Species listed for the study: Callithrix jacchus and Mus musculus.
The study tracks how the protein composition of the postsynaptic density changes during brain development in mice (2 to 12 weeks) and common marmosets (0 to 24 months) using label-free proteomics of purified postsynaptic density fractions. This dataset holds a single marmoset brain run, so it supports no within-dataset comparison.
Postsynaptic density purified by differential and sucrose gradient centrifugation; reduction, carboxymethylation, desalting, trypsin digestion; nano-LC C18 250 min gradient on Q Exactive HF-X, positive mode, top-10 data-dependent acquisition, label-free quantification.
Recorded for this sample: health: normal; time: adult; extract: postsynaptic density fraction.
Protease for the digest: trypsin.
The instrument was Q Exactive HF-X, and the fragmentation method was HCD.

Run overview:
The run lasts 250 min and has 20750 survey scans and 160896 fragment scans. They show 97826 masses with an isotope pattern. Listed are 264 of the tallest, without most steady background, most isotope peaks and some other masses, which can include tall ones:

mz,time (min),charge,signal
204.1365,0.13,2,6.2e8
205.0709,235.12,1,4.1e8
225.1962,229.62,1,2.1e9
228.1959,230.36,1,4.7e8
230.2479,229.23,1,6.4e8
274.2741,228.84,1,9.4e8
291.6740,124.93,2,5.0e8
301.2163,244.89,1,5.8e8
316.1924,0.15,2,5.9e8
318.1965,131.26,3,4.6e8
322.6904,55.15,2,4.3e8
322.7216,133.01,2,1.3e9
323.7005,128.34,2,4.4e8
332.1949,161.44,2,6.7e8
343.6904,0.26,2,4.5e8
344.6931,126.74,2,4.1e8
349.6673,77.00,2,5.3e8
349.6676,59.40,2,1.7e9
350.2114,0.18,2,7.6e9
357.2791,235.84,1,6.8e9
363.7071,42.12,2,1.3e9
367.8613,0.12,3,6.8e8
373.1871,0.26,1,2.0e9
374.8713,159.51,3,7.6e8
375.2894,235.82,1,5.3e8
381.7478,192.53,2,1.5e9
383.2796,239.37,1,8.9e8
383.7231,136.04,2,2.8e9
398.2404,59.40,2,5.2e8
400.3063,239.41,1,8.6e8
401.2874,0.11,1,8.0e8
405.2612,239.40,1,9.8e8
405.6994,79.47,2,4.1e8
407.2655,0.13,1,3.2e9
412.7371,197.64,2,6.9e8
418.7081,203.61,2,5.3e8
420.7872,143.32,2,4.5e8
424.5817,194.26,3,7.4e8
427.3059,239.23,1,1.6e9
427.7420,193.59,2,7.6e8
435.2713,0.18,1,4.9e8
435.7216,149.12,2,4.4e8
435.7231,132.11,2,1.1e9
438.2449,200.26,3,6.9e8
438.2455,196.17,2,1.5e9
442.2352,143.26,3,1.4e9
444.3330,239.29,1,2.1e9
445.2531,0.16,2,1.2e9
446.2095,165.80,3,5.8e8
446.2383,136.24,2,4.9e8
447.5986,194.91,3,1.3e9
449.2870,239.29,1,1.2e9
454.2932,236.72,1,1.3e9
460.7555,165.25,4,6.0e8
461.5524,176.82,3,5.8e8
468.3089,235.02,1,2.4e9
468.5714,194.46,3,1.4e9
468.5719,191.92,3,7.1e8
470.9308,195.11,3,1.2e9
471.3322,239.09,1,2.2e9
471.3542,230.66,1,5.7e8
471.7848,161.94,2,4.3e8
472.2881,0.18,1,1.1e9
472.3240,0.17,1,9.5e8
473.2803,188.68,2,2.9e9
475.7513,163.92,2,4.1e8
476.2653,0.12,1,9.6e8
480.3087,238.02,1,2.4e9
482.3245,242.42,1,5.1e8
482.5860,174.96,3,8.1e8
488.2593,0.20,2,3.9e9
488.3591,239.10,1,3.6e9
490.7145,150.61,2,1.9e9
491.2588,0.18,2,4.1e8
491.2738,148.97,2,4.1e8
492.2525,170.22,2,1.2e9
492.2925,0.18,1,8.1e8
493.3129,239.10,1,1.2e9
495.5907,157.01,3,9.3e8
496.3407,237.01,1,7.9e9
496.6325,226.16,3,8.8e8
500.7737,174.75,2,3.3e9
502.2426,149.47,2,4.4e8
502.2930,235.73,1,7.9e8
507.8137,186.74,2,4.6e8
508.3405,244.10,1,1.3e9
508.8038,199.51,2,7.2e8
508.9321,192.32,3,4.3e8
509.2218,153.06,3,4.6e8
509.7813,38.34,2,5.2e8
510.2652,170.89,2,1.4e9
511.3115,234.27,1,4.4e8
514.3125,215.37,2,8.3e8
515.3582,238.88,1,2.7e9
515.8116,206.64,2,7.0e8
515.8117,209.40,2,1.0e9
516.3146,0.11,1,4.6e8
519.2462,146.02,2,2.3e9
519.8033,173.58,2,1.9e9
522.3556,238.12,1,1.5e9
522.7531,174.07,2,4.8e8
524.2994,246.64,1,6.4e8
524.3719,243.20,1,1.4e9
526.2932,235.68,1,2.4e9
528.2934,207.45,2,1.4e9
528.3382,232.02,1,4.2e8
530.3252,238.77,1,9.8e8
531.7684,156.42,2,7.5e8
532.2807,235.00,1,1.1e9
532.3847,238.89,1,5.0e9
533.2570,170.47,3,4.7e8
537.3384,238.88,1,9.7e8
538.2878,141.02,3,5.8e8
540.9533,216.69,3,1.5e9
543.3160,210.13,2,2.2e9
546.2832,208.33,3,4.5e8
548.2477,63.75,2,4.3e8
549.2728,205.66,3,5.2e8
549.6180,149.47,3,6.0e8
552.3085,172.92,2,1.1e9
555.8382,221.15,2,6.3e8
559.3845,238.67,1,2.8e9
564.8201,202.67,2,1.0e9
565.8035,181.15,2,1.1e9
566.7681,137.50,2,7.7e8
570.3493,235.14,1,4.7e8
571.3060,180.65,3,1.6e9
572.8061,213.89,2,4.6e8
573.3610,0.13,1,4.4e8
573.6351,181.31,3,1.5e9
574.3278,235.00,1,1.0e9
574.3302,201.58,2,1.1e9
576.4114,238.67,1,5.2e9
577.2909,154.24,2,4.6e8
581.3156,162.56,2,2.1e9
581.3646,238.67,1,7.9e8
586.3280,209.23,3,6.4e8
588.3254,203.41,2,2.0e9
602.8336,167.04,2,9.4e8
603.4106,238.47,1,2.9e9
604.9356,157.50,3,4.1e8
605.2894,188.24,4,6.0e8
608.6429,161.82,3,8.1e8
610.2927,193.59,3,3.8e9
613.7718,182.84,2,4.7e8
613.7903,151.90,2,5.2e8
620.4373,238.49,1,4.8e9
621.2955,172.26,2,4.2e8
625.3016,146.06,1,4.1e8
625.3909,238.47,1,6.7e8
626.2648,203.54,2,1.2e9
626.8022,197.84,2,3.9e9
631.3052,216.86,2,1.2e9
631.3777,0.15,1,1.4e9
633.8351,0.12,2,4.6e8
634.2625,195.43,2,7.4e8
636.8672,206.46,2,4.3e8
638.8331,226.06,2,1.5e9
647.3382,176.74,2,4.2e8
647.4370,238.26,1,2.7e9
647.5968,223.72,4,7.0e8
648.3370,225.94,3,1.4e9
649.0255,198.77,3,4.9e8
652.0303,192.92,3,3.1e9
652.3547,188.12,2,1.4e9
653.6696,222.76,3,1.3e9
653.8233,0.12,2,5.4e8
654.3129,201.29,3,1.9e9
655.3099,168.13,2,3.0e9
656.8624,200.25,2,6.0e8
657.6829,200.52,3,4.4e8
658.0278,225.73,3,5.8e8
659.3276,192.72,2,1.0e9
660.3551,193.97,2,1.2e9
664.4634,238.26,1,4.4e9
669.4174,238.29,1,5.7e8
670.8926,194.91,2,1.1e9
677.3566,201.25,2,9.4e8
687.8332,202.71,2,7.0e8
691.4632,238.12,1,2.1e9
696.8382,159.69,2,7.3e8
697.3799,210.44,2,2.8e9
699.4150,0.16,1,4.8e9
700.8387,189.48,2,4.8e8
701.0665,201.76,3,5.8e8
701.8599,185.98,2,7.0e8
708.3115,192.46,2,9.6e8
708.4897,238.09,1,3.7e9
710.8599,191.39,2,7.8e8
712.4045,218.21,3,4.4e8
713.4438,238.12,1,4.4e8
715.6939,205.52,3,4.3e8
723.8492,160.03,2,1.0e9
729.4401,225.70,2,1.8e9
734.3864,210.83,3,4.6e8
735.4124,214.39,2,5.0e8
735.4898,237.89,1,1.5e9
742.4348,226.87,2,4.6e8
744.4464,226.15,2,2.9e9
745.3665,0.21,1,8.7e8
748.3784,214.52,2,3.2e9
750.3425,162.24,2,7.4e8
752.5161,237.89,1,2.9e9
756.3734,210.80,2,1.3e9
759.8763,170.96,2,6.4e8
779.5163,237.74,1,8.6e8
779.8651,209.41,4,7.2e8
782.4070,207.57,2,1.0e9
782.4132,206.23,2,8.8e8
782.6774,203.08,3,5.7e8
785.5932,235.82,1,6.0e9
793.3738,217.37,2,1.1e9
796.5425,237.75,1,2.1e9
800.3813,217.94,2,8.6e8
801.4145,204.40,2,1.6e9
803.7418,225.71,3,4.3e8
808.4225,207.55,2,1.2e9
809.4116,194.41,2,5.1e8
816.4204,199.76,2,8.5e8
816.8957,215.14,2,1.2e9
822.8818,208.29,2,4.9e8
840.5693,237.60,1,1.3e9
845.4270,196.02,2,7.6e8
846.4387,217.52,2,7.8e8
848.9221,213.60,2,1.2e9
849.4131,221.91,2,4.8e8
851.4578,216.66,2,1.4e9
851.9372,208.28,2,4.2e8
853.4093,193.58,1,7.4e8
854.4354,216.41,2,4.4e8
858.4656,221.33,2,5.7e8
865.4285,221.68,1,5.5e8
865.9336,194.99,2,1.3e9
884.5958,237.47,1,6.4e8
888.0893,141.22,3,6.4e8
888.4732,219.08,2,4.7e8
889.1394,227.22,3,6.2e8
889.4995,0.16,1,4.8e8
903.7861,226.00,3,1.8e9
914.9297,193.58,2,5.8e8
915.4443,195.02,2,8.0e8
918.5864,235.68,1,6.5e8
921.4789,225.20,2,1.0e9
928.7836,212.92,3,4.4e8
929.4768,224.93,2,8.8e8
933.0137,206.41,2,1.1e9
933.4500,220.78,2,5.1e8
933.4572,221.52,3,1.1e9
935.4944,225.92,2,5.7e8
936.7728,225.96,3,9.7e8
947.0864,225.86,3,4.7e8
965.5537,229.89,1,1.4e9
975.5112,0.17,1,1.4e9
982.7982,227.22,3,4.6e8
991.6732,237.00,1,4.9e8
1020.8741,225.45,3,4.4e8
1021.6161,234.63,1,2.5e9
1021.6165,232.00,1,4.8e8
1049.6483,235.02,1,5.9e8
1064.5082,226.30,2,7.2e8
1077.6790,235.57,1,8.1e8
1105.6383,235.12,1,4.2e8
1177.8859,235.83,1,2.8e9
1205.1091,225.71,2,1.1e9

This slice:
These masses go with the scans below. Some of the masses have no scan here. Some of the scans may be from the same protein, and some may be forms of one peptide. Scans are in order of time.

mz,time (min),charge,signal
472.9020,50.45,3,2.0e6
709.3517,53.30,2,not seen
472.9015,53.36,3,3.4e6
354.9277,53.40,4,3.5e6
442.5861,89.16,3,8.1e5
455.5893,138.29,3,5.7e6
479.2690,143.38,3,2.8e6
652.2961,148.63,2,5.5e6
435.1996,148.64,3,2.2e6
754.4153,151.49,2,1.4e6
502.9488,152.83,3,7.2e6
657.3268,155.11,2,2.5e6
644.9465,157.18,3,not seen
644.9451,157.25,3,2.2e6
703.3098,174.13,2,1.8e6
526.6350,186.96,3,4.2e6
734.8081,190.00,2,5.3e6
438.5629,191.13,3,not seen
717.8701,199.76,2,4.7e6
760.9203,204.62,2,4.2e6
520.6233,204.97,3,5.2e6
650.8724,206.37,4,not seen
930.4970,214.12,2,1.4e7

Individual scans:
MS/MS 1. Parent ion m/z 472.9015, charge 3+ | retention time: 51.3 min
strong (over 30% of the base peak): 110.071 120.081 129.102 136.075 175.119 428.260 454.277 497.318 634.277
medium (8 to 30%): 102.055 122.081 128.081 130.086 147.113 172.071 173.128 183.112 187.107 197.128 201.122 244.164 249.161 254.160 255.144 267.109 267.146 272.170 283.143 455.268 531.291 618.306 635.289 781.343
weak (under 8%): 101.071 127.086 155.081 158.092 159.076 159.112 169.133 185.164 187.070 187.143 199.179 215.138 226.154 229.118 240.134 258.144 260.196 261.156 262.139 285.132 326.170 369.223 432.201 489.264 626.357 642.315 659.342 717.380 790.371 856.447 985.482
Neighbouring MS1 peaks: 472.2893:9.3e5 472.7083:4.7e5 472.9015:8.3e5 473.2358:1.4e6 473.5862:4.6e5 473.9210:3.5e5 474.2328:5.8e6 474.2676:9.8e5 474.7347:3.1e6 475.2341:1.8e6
First choice: FFHETEEPRPK 0.99
Source protein: NADH dehydrogenase [ubiquinone] 1 alpha subcomplex subunit 6 (NDUFA6, A0A8I3WHX6)
Explained peaks:
120.081  imm(F)
129.102  y1-H2O
110.071  imm(H)
497.318  y4
102.055  imm(E)
147.113  y1
130.086  y1-NH3
249.161  y4^2+
267.146  a2
244.164  y2
432.201  b3
985.482  y8
856.447  y7
226.154  y2-H2O
626.357  y5

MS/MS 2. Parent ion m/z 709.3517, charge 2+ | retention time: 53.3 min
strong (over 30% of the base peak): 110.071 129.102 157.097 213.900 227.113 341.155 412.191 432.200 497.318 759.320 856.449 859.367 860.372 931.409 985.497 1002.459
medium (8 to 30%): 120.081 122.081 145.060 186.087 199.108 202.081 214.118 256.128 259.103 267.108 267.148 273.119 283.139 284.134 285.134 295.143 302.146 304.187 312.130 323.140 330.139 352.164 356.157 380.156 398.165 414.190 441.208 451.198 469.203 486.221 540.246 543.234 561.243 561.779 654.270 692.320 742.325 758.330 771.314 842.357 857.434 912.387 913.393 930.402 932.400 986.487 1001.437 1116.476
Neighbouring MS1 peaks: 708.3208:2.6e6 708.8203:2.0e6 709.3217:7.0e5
First choice: FFHETEEPRPK with an M+1 precursor 0.65; else something unlisted 0.35
Source protein: NADH dehydrogenase [ubiquinone] 1 alpha subcomplex subunit 6 (NDUFA6, A0A8I3WHX6), if the peptide is right
Explained peaks:
129.102  y1-H2O
110.071  imm(H)
856.449  y7
985.497  y8
497.318  y4
432.200  b3
543.234  b4-H2O
120.081  imm(F)
414.190  b3-H2O
561.779  y9^2+
267.148  a2
561.243  b4
295.143  b2

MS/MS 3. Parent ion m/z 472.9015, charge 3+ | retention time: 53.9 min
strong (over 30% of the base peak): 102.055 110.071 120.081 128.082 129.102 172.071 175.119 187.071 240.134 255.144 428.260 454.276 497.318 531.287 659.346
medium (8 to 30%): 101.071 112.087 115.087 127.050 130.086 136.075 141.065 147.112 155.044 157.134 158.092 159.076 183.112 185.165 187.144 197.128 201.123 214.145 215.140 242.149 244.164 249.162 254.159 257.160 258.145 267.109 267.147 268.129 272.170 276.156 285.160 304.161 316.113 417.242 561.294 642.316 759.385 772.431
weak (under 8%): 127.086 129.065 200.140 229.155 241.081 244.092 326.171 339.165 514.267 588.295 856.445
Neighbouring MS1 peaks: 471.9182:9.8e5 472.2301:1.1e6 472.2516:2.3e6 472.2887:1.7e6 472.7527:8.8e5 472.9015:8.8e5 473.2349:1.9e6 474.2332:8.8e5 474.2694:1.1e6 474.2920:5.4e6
The same precursor as scan 1, but 3 min later. Recurring here: that scan's y1, y2, y4, y4^2+ and y7.
First choice: FFHETEEPRPK 0.90
Source protein: NADH dehydrogenase [ubiquinone] 1 alpha subcomplex subunit 6 (NDUFA6, A0A8I3WHX6)
Explained peaks:
120.081  imm(F)
497.318  y4
129.102  y1-H2O
110.071  imm(H)
102.055  imm(E)
147.112  y1
130.086  y1-NH3
244.164  y2
267.147  a2
249.162  y4^2+
112.087  imm(R-NH3)
856.445  y7

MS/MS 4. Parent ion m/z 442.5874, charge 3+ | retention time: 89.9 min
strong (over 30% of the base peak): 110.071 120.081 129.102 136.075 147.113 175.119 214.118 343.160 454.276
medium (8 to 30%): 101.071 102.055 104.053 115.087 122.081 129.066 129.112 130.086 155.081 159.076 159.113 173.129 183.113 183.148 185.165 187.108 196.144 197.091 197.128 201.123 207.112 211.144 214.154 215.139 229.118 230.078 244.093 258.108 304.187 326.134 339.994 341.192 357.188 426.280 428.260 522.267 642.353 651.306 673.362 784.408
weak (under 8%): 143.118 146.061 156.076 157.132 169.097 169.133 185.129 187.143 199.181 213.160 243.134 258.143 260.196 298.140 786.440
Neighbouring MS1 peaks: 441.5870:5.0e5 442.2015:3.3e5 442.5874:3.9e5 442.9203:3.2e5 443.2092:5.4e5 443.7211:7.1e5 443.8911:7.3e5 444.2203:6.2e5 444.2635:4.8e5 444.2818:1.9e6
First choice: RPSLPEEEKLK 0.90
Source protein: Adhesion G protein-coupled receptor B1 (ADGRB1, F7ILC2)
Explained peaks:
129.102  y1-H2O
454.276  b4
147.113  y1
102.055  imm(E)
130.086  y1-NH3
426.280  a4
341.192  b3
129.112  a1
260.196  y2

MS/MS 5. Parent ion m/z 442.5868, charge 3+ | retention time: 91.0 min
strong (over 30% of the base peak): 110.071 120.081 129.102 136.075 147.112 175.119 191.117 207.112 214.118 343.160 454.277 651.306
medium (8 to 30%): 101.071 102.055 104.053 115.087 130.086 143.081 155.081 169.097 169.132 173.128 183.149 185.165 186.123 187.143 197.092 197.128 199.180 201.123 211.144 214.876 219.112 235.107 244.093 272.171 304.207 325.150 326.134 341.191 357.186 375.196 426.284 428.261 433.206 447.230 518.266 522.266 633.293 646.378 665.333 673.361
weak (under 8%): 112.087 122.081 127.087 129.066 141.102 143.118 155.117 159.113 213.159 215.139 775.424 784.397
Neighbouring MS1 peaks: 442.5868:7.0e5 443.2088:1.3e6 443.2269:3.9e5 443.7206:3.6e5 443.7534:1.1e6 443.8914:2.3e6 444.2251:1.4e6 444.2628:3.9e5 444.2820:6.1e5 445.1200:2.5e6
The same precursor as scan 4. The peaks in common include that scan's b3, b4 and y1.
First choice: RPSLPEEEKLK 0.90
Source protein: Adhesion G protein-coupled receptor B1 (ADGRB1, F7ILC2)
Explained peaks:
129.102  y1-H2O
147.112  y1
454.277  b4
102.055  imm(E)
130.086  y1-NH3
426.284  a4
341.191  b3
646.378  y5
112.087  imm(R-NH3)
775.424  y6

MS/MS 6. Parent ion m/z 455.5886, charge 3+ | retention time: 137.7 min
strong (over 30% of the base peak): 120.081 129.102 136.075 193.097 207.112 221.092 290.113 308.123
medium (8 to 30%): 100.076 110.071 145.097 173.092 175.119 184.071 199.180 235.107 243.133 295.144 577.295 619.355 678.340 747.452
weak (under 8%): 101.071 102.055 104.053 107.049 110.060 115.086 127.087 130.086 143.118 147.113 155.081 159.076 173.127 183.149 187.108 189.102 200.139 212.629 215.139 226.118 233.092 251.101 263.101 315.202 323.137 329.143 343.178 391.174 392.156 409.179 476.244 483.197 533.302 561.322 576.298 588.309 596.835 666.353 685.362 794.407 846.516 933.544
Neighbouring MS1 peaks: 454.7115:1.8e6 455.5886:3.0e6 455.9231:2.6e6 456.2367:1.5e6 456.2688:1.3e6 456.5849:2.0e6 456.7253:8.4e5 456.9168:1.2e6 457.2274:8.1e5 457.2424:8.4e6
First choice: ATASTSVKPIFSR 0.95
Source protein: NADH dehydrogenase [ubiquinone] 1 alpha subcomplex subunit 6 (NDUFA6, A0A8I3WHX6)
Explained peaks:
120.081  imm(F)
619.355  y5
145.097  a2
175.119  y1
173.092  b2
747.452  y6
155.081  b2-H2O
596.835  y11^2+
226.118  b3-H2O
561.322  y10^2+
846.516  y7
933.544  y8
315.202  int SVK

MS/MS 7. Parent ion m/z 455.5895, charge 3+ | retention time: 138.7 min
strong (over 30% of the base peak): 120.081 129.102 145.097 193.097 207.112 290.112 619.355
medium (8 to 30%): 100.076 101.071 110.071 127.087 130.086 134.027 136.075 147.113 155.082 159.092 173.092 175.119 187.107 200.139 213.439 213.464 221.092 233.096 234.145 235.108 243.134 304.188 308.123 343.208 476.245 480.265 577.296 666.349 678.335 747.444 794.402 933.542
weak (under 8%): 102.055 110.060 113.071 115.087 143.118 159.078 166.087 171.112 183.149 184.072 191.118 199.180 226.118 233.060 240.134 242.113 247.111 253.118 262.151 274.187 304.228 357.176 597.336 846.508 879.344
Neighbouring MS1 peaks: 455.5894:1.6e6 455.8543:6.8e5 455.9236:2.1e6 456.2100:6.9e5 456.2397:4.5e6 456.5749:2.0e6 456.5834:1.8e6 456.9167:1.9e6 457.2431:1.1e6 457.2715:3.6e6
Same precursor as scan 6. The peaks in common include scan 6's b2, y1, y5, y6, y7 and y8.
First choice: ATASTSVKPIFSR 0.99
Source protein: NADH dehydrogenase [ubiquinone] 1 alpha subcomplex subunit 6 (NDUFA6, A0A8I3WHX6)
Explained peaks:
120.081  imm(F)
619.355  y5
145.097  a2
175.119  y1
173.092  b2
747.444  y6
155.082  b2-H2O
933.542  y8
226.118  b3-H2O
262.151  y2
846.508  y7

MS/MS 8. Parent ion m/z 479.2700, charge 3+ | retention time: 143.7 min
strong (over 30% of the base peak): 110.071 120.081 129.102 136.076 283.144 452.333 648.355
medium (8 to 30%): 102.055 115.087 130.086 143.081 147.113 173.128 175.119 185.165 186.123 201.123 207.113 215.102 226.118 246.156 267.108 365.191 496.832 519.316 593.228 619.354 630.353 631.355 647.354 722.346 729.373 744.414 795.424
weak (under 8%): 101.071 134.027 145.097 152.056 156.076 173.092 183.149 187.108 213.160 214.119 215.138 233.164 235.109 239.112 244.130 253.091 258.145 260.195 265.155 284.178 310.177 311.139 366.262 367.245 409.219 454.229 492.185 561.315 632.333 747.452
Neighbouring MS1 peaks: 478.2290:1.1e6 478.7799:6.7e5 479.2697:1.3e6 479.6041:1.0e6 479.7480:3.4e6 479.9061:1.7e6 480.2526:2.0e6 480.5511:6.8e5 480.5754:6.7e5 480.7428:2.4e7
Relative to scan 7, this peptide measures about 71.04 Da heavier. The peaks in common include that scan's y1, y5 and y6. Moved by the same mass: that scan's b2 to 244.130 (b3 here).
First choice: AATASTSVKPIFSR 0.70; else something unlisted 0.30
Source protein: NADH dehydrogenase [ubiquinone] 1 alpha subcomplex subunit 6 (NDUFA6, A0A8I3WHX6), if the peptide is right
Explained peaks:
120.081  imm(F)
619.354  y5
175.119  y1
115.087  a2
143.081  b2
631.355  b13^2+
226.118  b3-H2O
647.354  y12^2+
747.452  y6
244.130  b3
310.177  y5^2+
561.315  y10^2+
409.219  y3

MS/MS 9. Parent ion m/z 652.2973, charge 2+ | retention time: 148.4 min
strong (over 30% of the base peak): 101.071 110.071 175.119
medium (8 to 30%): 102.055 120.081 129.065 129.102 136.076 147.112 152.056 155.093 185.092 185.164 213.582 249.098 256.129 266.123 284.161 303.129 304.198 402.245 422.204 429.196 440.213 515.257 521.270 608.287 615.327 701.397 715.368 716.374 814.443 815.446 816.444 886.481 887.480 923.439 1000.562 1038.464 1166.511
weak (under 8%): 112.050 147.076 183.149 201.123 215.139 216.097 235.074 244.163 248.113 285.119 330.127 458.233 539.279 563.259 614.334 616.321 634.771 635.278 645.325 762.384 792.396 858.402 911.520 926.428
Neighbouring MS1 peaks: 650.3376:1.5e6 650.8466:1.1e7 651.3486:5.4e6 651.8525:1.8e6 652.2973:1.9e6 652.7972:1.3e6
First choice: HQDMFQDLNR 0.99
Source protein: Adhesion G protein-coupled receptor B1 (ADGRB1, F7ILC2)
Explained peaks:
110.071  imm(H)
101.071  imm(Q)
175.119  y1
1038.464  y8
266.123  b2
249.098  b2-NH3
402.245  y3
1166.511  y9
923.439  y7
120.081  imm(F)
248.113  b2-H2O
792.396  y6
645.325  y5

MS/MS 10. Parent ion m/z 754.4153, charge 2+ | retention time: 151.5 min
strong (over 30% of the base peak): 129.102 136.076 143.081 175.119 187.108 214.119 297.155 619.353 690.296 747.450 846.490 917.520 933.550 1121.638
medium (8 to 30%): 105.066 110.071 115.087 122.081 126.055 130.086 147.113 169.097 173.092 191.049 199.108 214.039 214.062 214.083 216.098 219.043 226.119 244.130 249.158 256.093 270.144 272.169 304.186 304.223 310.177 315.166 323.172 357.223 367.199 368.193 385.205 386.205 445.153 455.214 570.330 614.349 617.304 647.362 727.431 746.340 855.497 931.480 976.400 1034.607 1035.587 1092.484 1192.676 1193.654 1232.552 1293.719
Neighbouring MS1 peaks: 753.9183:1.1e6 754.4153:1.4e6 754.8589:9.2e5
First choice: AAATASTSVKPIFSR with an M+1 precursor 0.99
Source protein: NADH dehydrogenase [ubiquinone] 1 alpha subcomplex subunit 6 (NDUFA6, A0A8I3WHX6)
Explained peaks:
619.353  y5
175.119  y1
1121.638  y10
297.155  b4-H2O
933.550  y8
747.450  y6
214.119  b3
143.081  b2
315.166  b4
1034.607  y9
386.205  b5
1192.676  y11
368.193  b5-H2O
614.349  b13-H2O^2+
226.119  int AAT-H2O
244.130  int AAT
115.087  a2
1293.719  y12
647.362  y12^2+

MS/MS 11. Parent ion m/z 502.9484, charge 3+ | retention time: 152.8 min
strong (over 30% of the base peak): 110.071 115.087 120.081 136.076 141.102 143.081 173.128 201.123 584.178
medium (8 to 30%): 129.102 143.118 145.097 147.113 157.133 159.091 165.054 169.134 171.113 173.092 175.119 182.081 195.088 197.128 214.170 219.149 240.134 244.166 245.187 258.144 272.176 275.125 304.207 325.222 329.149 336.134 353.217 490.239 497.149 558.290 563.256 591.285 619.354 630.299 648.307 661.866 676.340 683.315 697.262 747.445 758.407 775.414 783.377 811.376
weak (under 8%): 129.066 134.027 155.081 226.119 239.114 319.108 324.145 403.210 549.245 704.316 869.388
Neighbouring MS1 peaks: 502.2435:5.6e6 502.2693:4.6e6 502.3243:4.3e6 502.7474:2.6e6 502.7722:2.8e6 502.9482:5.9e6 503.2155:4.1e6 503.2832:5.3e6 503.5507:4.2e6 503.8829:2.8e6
Against scan 7, this peptide measures about 142.08 Da heavier. The peaks in common include scan 7's y1, y5 and y6.
First choice: AAATASTSVKPIFSR 0.90
Source protein: NADH dehydrogenase [ubiquinone] 1 alpha subcomplex subunit 6 (NDUFA6, A0A8I3WHX6)
Explained peaks:
120.081  imm(F)
115.087  a2
143.081  b2
175.119  y1
619.354  y5
747.445  y6

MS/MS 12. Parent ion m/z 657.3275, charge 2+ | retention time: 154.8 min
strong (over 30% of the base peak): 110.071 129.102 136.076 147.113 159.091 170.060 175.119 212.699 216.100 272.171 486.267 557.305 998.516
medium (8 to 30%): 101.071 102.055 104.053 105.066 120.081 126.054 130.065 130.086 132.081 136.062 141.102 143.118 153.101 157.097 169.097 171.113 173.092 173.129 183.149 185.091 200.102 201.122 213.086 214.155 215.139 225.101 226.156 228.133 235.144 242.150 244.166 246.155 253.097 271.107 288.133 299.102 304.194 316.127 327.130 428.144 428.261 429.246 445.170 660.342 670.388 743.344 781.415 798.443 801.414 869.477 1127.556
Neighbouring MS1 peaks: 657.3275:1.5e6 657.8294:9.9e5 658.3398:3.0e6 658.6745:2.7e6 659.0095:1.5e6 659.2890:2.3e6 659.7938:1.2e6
First choice: WEEAQLAGPNAK 0.99
Source protein: Adhesion G protein-coupled receptor B1 (ADGRB1, F7ILC2)
Explained peaks:
129.102  y1-H2O
159.091  imm(W)
486.267  y5
557.305  y6
147.113  y1
998.516  y10
670.388  y7
316.127  b2
201.122  y2-NH3
869.477  y9
101.071  imm(Q)
429.246  y4
288.133  a2
130.086  y1-NH3
445.170  b3
102.055  imm(E)
781.415  y8-NH3
242.150  int LAG
798.443  y8
1127.556  y11

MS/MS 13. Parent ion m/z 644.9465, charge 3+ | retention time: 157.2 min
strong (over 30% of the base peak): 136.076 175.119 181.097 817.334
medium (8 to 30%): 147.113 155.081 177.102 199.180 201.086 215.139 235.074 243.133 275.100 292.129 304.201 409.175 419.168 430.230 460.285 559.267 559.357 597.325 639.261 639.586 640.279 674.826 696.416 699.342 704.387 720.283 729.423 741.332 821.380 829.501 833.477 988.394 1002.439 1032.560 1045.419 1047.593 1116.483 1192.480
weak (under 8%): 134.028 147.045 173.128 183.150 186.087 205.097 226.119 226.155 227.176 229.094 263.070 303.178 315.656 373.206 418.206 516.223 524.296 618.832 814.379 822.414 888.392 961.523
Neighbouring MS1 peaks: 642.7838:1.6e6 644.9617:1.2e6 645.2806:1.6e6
First choice: TC(cm)RPPQFGGNPC(cm)EGPEK 0.99
Source protein: Adhesion G protein-coupled receptor B1 (ADGRB1, F7ILC2)
Explained peaks:
817.334  y7
741.332  b6
430.230  y4
201.086  b3-H2O^2+
409.175  y7^2+
147.113  y1
1045.419  y10
419.168  b3
235.074  a2
720.283  y6
1192.480  y11
1116.483  b10
988.394  y9
639.261  precursor-NH3^3+
559.267  y5
1002.439  b9
263.070  b2
516.223  b4
373.206  y3
888.392  b7
229.094  int GGN

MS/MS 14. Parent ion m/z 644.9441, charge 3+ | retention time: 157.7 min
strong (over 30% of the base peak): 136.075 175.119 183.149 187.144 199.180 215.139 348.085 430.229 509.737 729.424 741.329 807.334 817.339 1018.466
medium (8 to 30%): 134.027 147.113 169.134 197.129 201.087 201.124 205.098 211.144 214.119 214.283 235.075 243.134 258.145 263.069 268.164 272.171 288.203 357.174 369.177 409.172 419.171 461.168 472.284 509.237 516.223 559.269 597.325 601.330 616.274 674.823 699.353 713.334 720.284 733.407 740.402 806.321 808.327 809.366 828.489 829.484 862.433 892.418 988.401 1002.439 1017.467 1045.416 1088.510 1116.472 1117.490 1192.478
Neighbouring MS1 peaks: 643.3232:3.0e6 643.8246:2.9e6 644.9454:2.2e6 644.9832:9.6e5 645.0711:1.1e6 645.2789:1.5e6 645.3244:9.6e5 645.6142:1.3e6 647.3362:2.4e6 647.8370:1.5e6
Same precursor as scan 13. Shared peaks include scan 13's y4, y5, y6, y7, y7^2+, y9, y10 and y11.
First choice: TC(cm)RPPQFGGNPC(cm)EGPEK 0.99
Source protein: Adhesion G protein-coupled receptor B1 (ADGRB1, F7ILC2)
Explained peaks:
817.339  y7
430.229  y4
741.329  b6
348.085  int C(cm)EG
409.172  y7^2+
147.113  y1
201.087  b3-H2O^2+
1045.416  y10
235.075  a2
1116.472  b10
720.284  y6
1192.478  y11
419.171  b3
559.269  y5
1002.439  b9
258.145  y2-H2O
263.069  b2
713.334  a6
988.401  y9
516.223  b4

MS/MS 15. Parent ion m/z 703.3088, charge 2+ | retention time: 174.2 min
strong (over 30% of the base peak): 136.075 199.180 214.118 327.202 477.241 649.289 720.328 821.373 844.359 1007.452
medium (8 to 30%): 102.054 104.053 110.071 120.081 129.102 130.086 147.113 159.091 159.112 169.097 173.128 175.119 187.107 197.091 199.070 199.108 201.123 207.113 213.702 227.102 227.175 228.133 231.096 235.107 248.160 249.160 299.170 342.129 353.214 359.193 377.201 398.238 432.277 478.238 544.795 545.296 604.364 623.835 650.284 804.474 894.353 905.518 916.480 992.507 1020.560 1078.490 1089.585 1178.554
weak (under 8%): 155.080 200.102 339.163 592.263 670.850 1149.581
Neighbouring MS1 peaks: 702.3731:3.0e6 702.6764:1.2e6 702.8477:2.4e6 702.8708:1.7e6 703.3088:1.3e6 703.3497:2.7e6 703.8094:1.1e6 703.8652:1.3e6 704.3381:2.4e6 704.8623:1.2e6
First choice: SIC(cm)SLPC(cm)QPGER 0.60; else AYYLTENDMER with an M+1 precursor 0.05; else something unlisted 0.35
Different peptides fit this precursor.
Source protein: Metabotropic glutamate receptor 4 (Grm4, Q68EF4, Mus musculus), if the peptide is right
Explained peaks, assuming the first:
844.359  y7
201.123  b2
175.119  y1
173.128  a2
102.054  imm(E)

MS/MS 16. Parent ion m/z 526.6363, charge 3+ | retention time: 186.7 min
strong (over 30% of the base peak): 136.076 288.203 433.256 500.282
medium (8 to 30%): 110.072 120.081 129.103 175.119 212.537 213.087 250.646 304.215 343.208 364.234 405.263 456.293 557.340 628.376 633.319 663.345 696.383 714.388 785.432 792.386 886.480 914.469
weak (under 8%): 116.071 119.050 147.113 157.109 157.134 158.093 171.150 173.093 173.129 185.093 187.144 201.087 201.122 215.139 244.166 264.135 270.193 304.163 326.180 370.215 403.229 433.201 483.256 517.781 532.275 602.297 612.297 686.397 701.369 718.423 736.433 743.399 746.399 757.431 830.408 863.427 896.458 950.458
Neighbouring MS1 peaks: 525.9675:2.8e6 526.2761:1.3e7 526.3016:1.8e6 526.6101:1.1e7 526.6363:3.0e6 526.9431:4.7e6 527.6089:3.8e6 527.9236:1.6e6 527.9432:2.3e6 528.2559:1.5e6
First choice: LIHLSTAPDATLPAR with an M+2 precursor 0.99
Source protein: Adhesion G protein-coupled receptor B1 (ADGRB1, F7ILC2)
Explained peaks:
175.119  y1
343.208  y3
110.072  imm(H)
628.376  y6
557.340  y5
364.234  b3
456.293  y4
718.423  b7-H2O
743.399  y7
326.180  y3-NH3
736.433  b7
158.093  y1-NH3
157.109  y1-H2O

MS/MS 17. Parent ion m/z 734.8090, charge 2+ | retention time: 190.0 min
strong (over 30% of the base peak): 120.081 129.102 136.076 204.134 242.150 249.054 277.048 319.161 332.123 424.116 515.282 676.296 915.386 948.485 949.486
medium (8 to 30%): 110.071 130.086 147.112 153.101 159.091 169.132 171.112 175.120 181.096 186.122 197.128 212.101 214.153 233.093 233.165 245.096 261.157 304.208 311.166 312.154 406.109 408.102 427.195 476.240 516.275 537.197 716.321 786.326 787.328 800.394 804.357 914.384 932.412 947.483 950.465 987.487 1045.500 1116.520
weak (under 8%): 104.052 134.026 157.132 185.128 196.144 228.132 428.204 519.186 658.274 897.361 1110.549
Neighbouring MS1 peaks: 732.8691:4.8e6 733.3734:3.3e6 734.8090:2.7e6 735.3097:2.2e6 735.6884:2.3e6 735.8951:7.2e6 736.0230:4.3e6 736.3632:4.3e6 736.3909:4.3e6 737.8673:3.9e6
First choice: DC(cm)FLQQC(cm)PVDGK 0.99
Source protein: Adhesion G protein-coupled receptor B1 (ADGRB1, F7ILC2)
Explained peaks:
120.081  imm(F)
277.048  b2
515.282  y5
204.134  y2
129.102  y1-H2O
424.116  b3
242.150  int LQ
249.054  a2
915.386  y8-NH3
676.296  y6
319.161  y3
147.112  y1
787.328  y7-NH3
312.154  int PVD
406.109  b3-H2O
130.086  y1-NH3
1045.500  y9
233.165  int FL-CO
932.412  y8
804.357  y7
197.128  int PV
214.153  int LQ-CO
261.157  int FL
169.132  int PV-CO
537.197  b4
186.122  y2-H2O
519.186  b4-H2O

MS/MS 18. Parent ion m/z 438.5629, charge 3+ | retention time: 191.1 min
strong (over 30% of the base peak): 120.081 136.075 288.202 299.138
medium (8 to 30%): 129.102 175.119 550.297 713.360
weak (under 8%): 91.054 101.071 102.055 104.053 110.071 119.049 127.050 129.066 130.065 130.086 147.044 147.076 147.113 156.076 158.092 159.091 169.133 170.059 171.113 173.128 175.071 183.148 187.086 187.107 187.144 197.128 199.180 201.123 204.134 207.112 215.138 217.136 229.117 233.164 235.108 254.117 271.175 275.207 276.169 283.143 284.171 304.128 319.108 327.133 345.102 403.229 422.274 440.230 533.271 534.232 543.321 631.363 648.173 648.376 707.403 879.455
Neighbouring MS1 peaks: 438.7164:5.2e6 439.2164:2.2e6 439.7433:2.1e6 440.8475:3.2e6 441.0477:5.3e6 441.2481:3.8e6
First choice: SSFIGDGDIFKK 0.90
Source protein: Adhesion G protein-coupled receptor B1 (ADGRB1, F7ILC2)
Explained peaks:
120.081  imm(F)
129.102  y1-H2O
879.455  y8
147.076  a2
147.113  y1
130.086  y1-NH3
175.071  b2
304.128  b3-H2O
707.403  y6
275.207  y2
422.274  y3
440.230  y8^2+

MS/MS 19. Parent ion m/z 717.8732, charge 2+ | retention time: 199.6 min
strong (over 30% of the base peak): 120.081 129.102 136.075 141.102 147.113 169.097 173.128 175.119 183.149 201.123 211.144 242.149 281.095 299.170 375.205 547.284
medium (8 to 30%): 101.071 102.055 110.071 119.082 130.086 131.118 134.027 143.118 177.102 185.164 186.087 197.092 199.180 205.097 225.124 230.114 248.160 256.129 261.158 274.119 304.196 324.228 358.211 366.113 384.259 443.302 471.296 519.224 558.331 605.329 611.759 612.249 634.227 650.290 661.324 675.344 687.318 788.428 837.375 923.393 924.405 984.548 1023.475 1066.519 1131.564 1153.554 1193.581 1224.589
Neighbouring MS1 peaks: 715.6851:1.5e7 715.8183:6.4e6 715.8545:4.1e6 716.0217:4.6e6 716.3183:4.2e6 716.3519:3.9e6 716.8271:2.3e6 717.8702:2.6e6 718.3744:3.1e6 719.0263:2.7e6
First choice: LPASGATDISFPMK 0.90
Source protein: Adhesion G protein-coupled receptor B1 (ADGRB1, F7ILC2)
Explained peaks:
120.081  imm(F)
211.144  b2
375.205  y3
183.149  a2
129.102  y1-H2O
147.113  y1
1153.554  y11
130.086  y1-NH3
1224.589  y12
230.114  int GAT
1066.519  y10
661.324  y13^2+
256.129  int PAS

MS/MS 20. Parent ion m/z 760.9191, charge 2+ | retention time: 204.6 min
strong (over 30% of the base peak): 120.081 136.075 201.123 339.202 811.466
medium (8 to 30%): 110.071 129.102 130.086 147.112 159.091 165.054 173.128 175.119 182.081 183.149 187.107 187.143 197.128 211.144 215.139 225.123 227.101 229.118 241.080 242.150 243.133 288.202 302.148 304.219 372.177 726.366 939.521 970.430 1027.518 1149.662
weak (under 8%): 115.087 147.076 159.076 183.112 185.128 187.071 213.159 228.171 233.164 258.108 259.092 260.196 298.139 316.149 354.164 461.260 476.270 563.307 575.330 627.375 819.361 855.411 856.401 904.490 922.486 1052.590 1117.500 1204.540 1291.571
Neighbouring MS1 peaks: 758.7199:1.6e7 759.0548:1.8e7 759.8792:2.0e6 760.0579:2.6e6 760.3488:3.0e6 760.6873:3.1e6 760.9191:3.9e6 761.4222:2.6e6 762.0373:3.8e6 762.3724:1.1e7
First choice: ELEPLQPSPLELR 0.99
Source protein: Adhesion G protein-coupled receptor B1 (ADGRB1, F7ILC2)
Explained peaks:
811.466  y7
339.202  int PLQ
1149.662  y10
215.139  a2
243.133  b2
175.119  y1
372.177  b3
939.521  y8
288.202  y2
225.123  b2-H2O
354.164  b3-H2O
922.486  y8-NH3
575.330  y10^2+
627.375  y5
461.260  y8-H2O^2+

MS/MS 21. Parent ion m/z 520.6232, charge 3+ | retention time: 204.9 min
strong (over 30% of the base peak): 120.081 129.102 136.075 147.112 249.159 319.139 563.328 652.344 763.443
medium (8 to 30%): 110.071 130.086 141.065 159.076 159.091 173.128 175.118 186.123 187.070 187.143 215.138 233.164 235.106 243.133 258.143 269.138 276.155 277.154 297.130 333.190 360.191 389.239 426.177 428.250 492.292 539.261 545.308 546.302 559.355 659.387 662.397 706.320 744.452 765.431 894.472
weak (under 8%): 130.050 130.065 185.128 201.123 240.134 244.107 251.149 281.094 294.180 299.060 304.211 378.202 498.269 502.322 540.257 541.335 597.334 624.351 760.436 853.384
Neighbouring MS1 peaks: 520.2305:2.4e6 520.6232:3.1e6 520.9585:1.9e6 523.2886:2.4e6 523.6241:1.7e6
First choice: GKLELEETINVWK with an M+1 precursor 0.99
Source protein: NADH dehydrogenase [ubiquinone] 1 alpha subcomplex subunit 6 (NDUFA6, A0A8I3WHX6)
Explained peaks:
129.102  y1-H2O
147.112  y1
546.302  y4
333.190  y2
130.086  y1-NH3
159.091  imm(W)
186.123  b2
659.387  y5
428.250  b4
760.436  y6
541.335  b5
498.269  b9-H2O^2+

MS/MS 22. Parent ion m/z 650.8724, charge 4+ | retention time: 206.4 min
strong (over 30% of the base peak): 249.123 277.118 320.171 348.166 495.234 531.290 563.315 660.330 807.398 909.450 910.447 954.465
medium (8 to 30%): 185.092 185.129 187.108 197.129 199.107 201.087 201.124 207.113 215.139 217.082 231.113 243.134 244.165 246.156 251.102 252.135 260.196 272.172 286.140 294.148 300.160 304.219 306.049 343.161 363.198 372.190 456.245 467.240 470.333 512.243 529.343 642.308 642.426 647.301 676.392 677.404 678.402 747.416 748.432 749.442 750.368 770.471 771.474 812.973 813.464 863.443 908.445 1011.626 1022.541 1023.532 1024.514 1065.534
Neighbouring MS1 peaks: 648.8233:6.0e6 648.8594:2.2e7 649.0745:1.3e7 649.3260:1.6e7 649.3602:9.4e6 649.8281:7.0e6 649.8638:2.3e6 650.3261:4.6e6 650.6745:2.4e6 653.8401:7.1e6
First choice: ALDTSYVILPTATATATATLRPKPK 0.90
Source protein: Adhesion G protein-coupled receptor B1 (ADGRB1, F7ILC2)
Explained peaks:
812.973  y16^2+
678.402  y13^2+
185.129  b2
750.368  b7
863.443  b8
244.165  y2
1011.626  y9
300.160  b3

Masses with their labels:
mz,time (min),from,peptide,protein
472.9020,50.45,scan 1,FFHETEEPRPK,NDUFA6
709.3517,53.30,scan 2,FFHETEEPRPK with an M+1 precursor (uncertain),"NDUFA6, if the peptide is right"
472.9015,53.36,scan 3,FFHETEEPRPK,NDUFA6
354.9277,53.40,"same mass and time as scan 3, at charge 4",FFHETEEPRPK,NDUFA6
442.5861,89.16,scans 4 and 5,RPSLPEEEKLK,ADGRB1
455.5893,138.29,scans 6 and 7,ATASTSVKPIFSR,NDUFA6
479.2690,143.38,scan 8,AATASTSVKPIFSR (uncertain),"NDUFA6, if the peptide is right"
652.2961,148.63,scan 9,HQDMFQDLNR,ADGRB1
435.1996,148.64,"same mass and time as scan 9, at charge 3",HQDMFQDLNR,ADGRB1
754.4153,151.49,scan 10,AAATASTSVKPIFSR with an M+1 precursor,NDUFA6
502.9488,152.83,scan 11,AAATASTSVKPIFSR,NDUFA6
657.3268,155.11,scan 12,WEEAQLAGPNAK,ADGRB1
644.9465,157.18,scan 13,TC(cm)RPPQFGGNPC(cm)EGPEK,ADGRB1
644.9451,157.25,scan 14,TC(cm)RPPQFGGNPC(cm)EGPEK,ADGRB1
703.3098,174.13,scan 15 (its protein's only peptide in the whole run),SIC(cm)SLPC(cm)QPGER (uncertain),"Grm4, if the peptide is right (rests on one peptide)"
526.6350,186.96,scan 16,LIHLSTAPDATLPAR with an M+2 precursor,ADGRB1
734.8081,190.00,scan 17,DC(cm)FLQQC(cm)PVDGK,ADGRB1
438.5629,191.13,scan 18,SSFIGDGDIFKK,ADGRB1
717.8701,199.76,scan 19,LPASGATDISFPMK,ADGRB1
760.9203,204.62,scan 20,ELEPLQPSPLELR,ADGRB1
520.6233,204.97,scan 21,GKLELEETINVWK with an M+1 precursor,NDUFA6
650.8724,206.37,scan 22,ALDTSYVILPTATATATATLRPKPK,ADGRB1
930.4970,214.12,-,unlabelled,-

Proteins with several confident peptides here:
- Scans 1, 3, 6, 7, 10, 11 and 21: 4 peptides of NADH dehydrogenase [ubiquinone] 1 alpha subcomplex subunit 6 (NDUFA6, A0A8I3WHX6). These scans cover residues 35-49, 112-124 and 132-142 of its 154 residues. Scans 2 and 8 may belong here too.
- Scans 4, 5, 9, 12, 13, 14, 16, 17, 18, 19, 20 and 22: 10 peptides of Adhesion G protein-coupled receptor B1 (ADGRB1, F7ILC2). These scans cover residues 437-453, 515-526, 730-741, 778-791, 1258-1268, 1320-1331, 1343-1367, 1384-1398, 1499-1508 and 1555-1567 of its 1592 residues.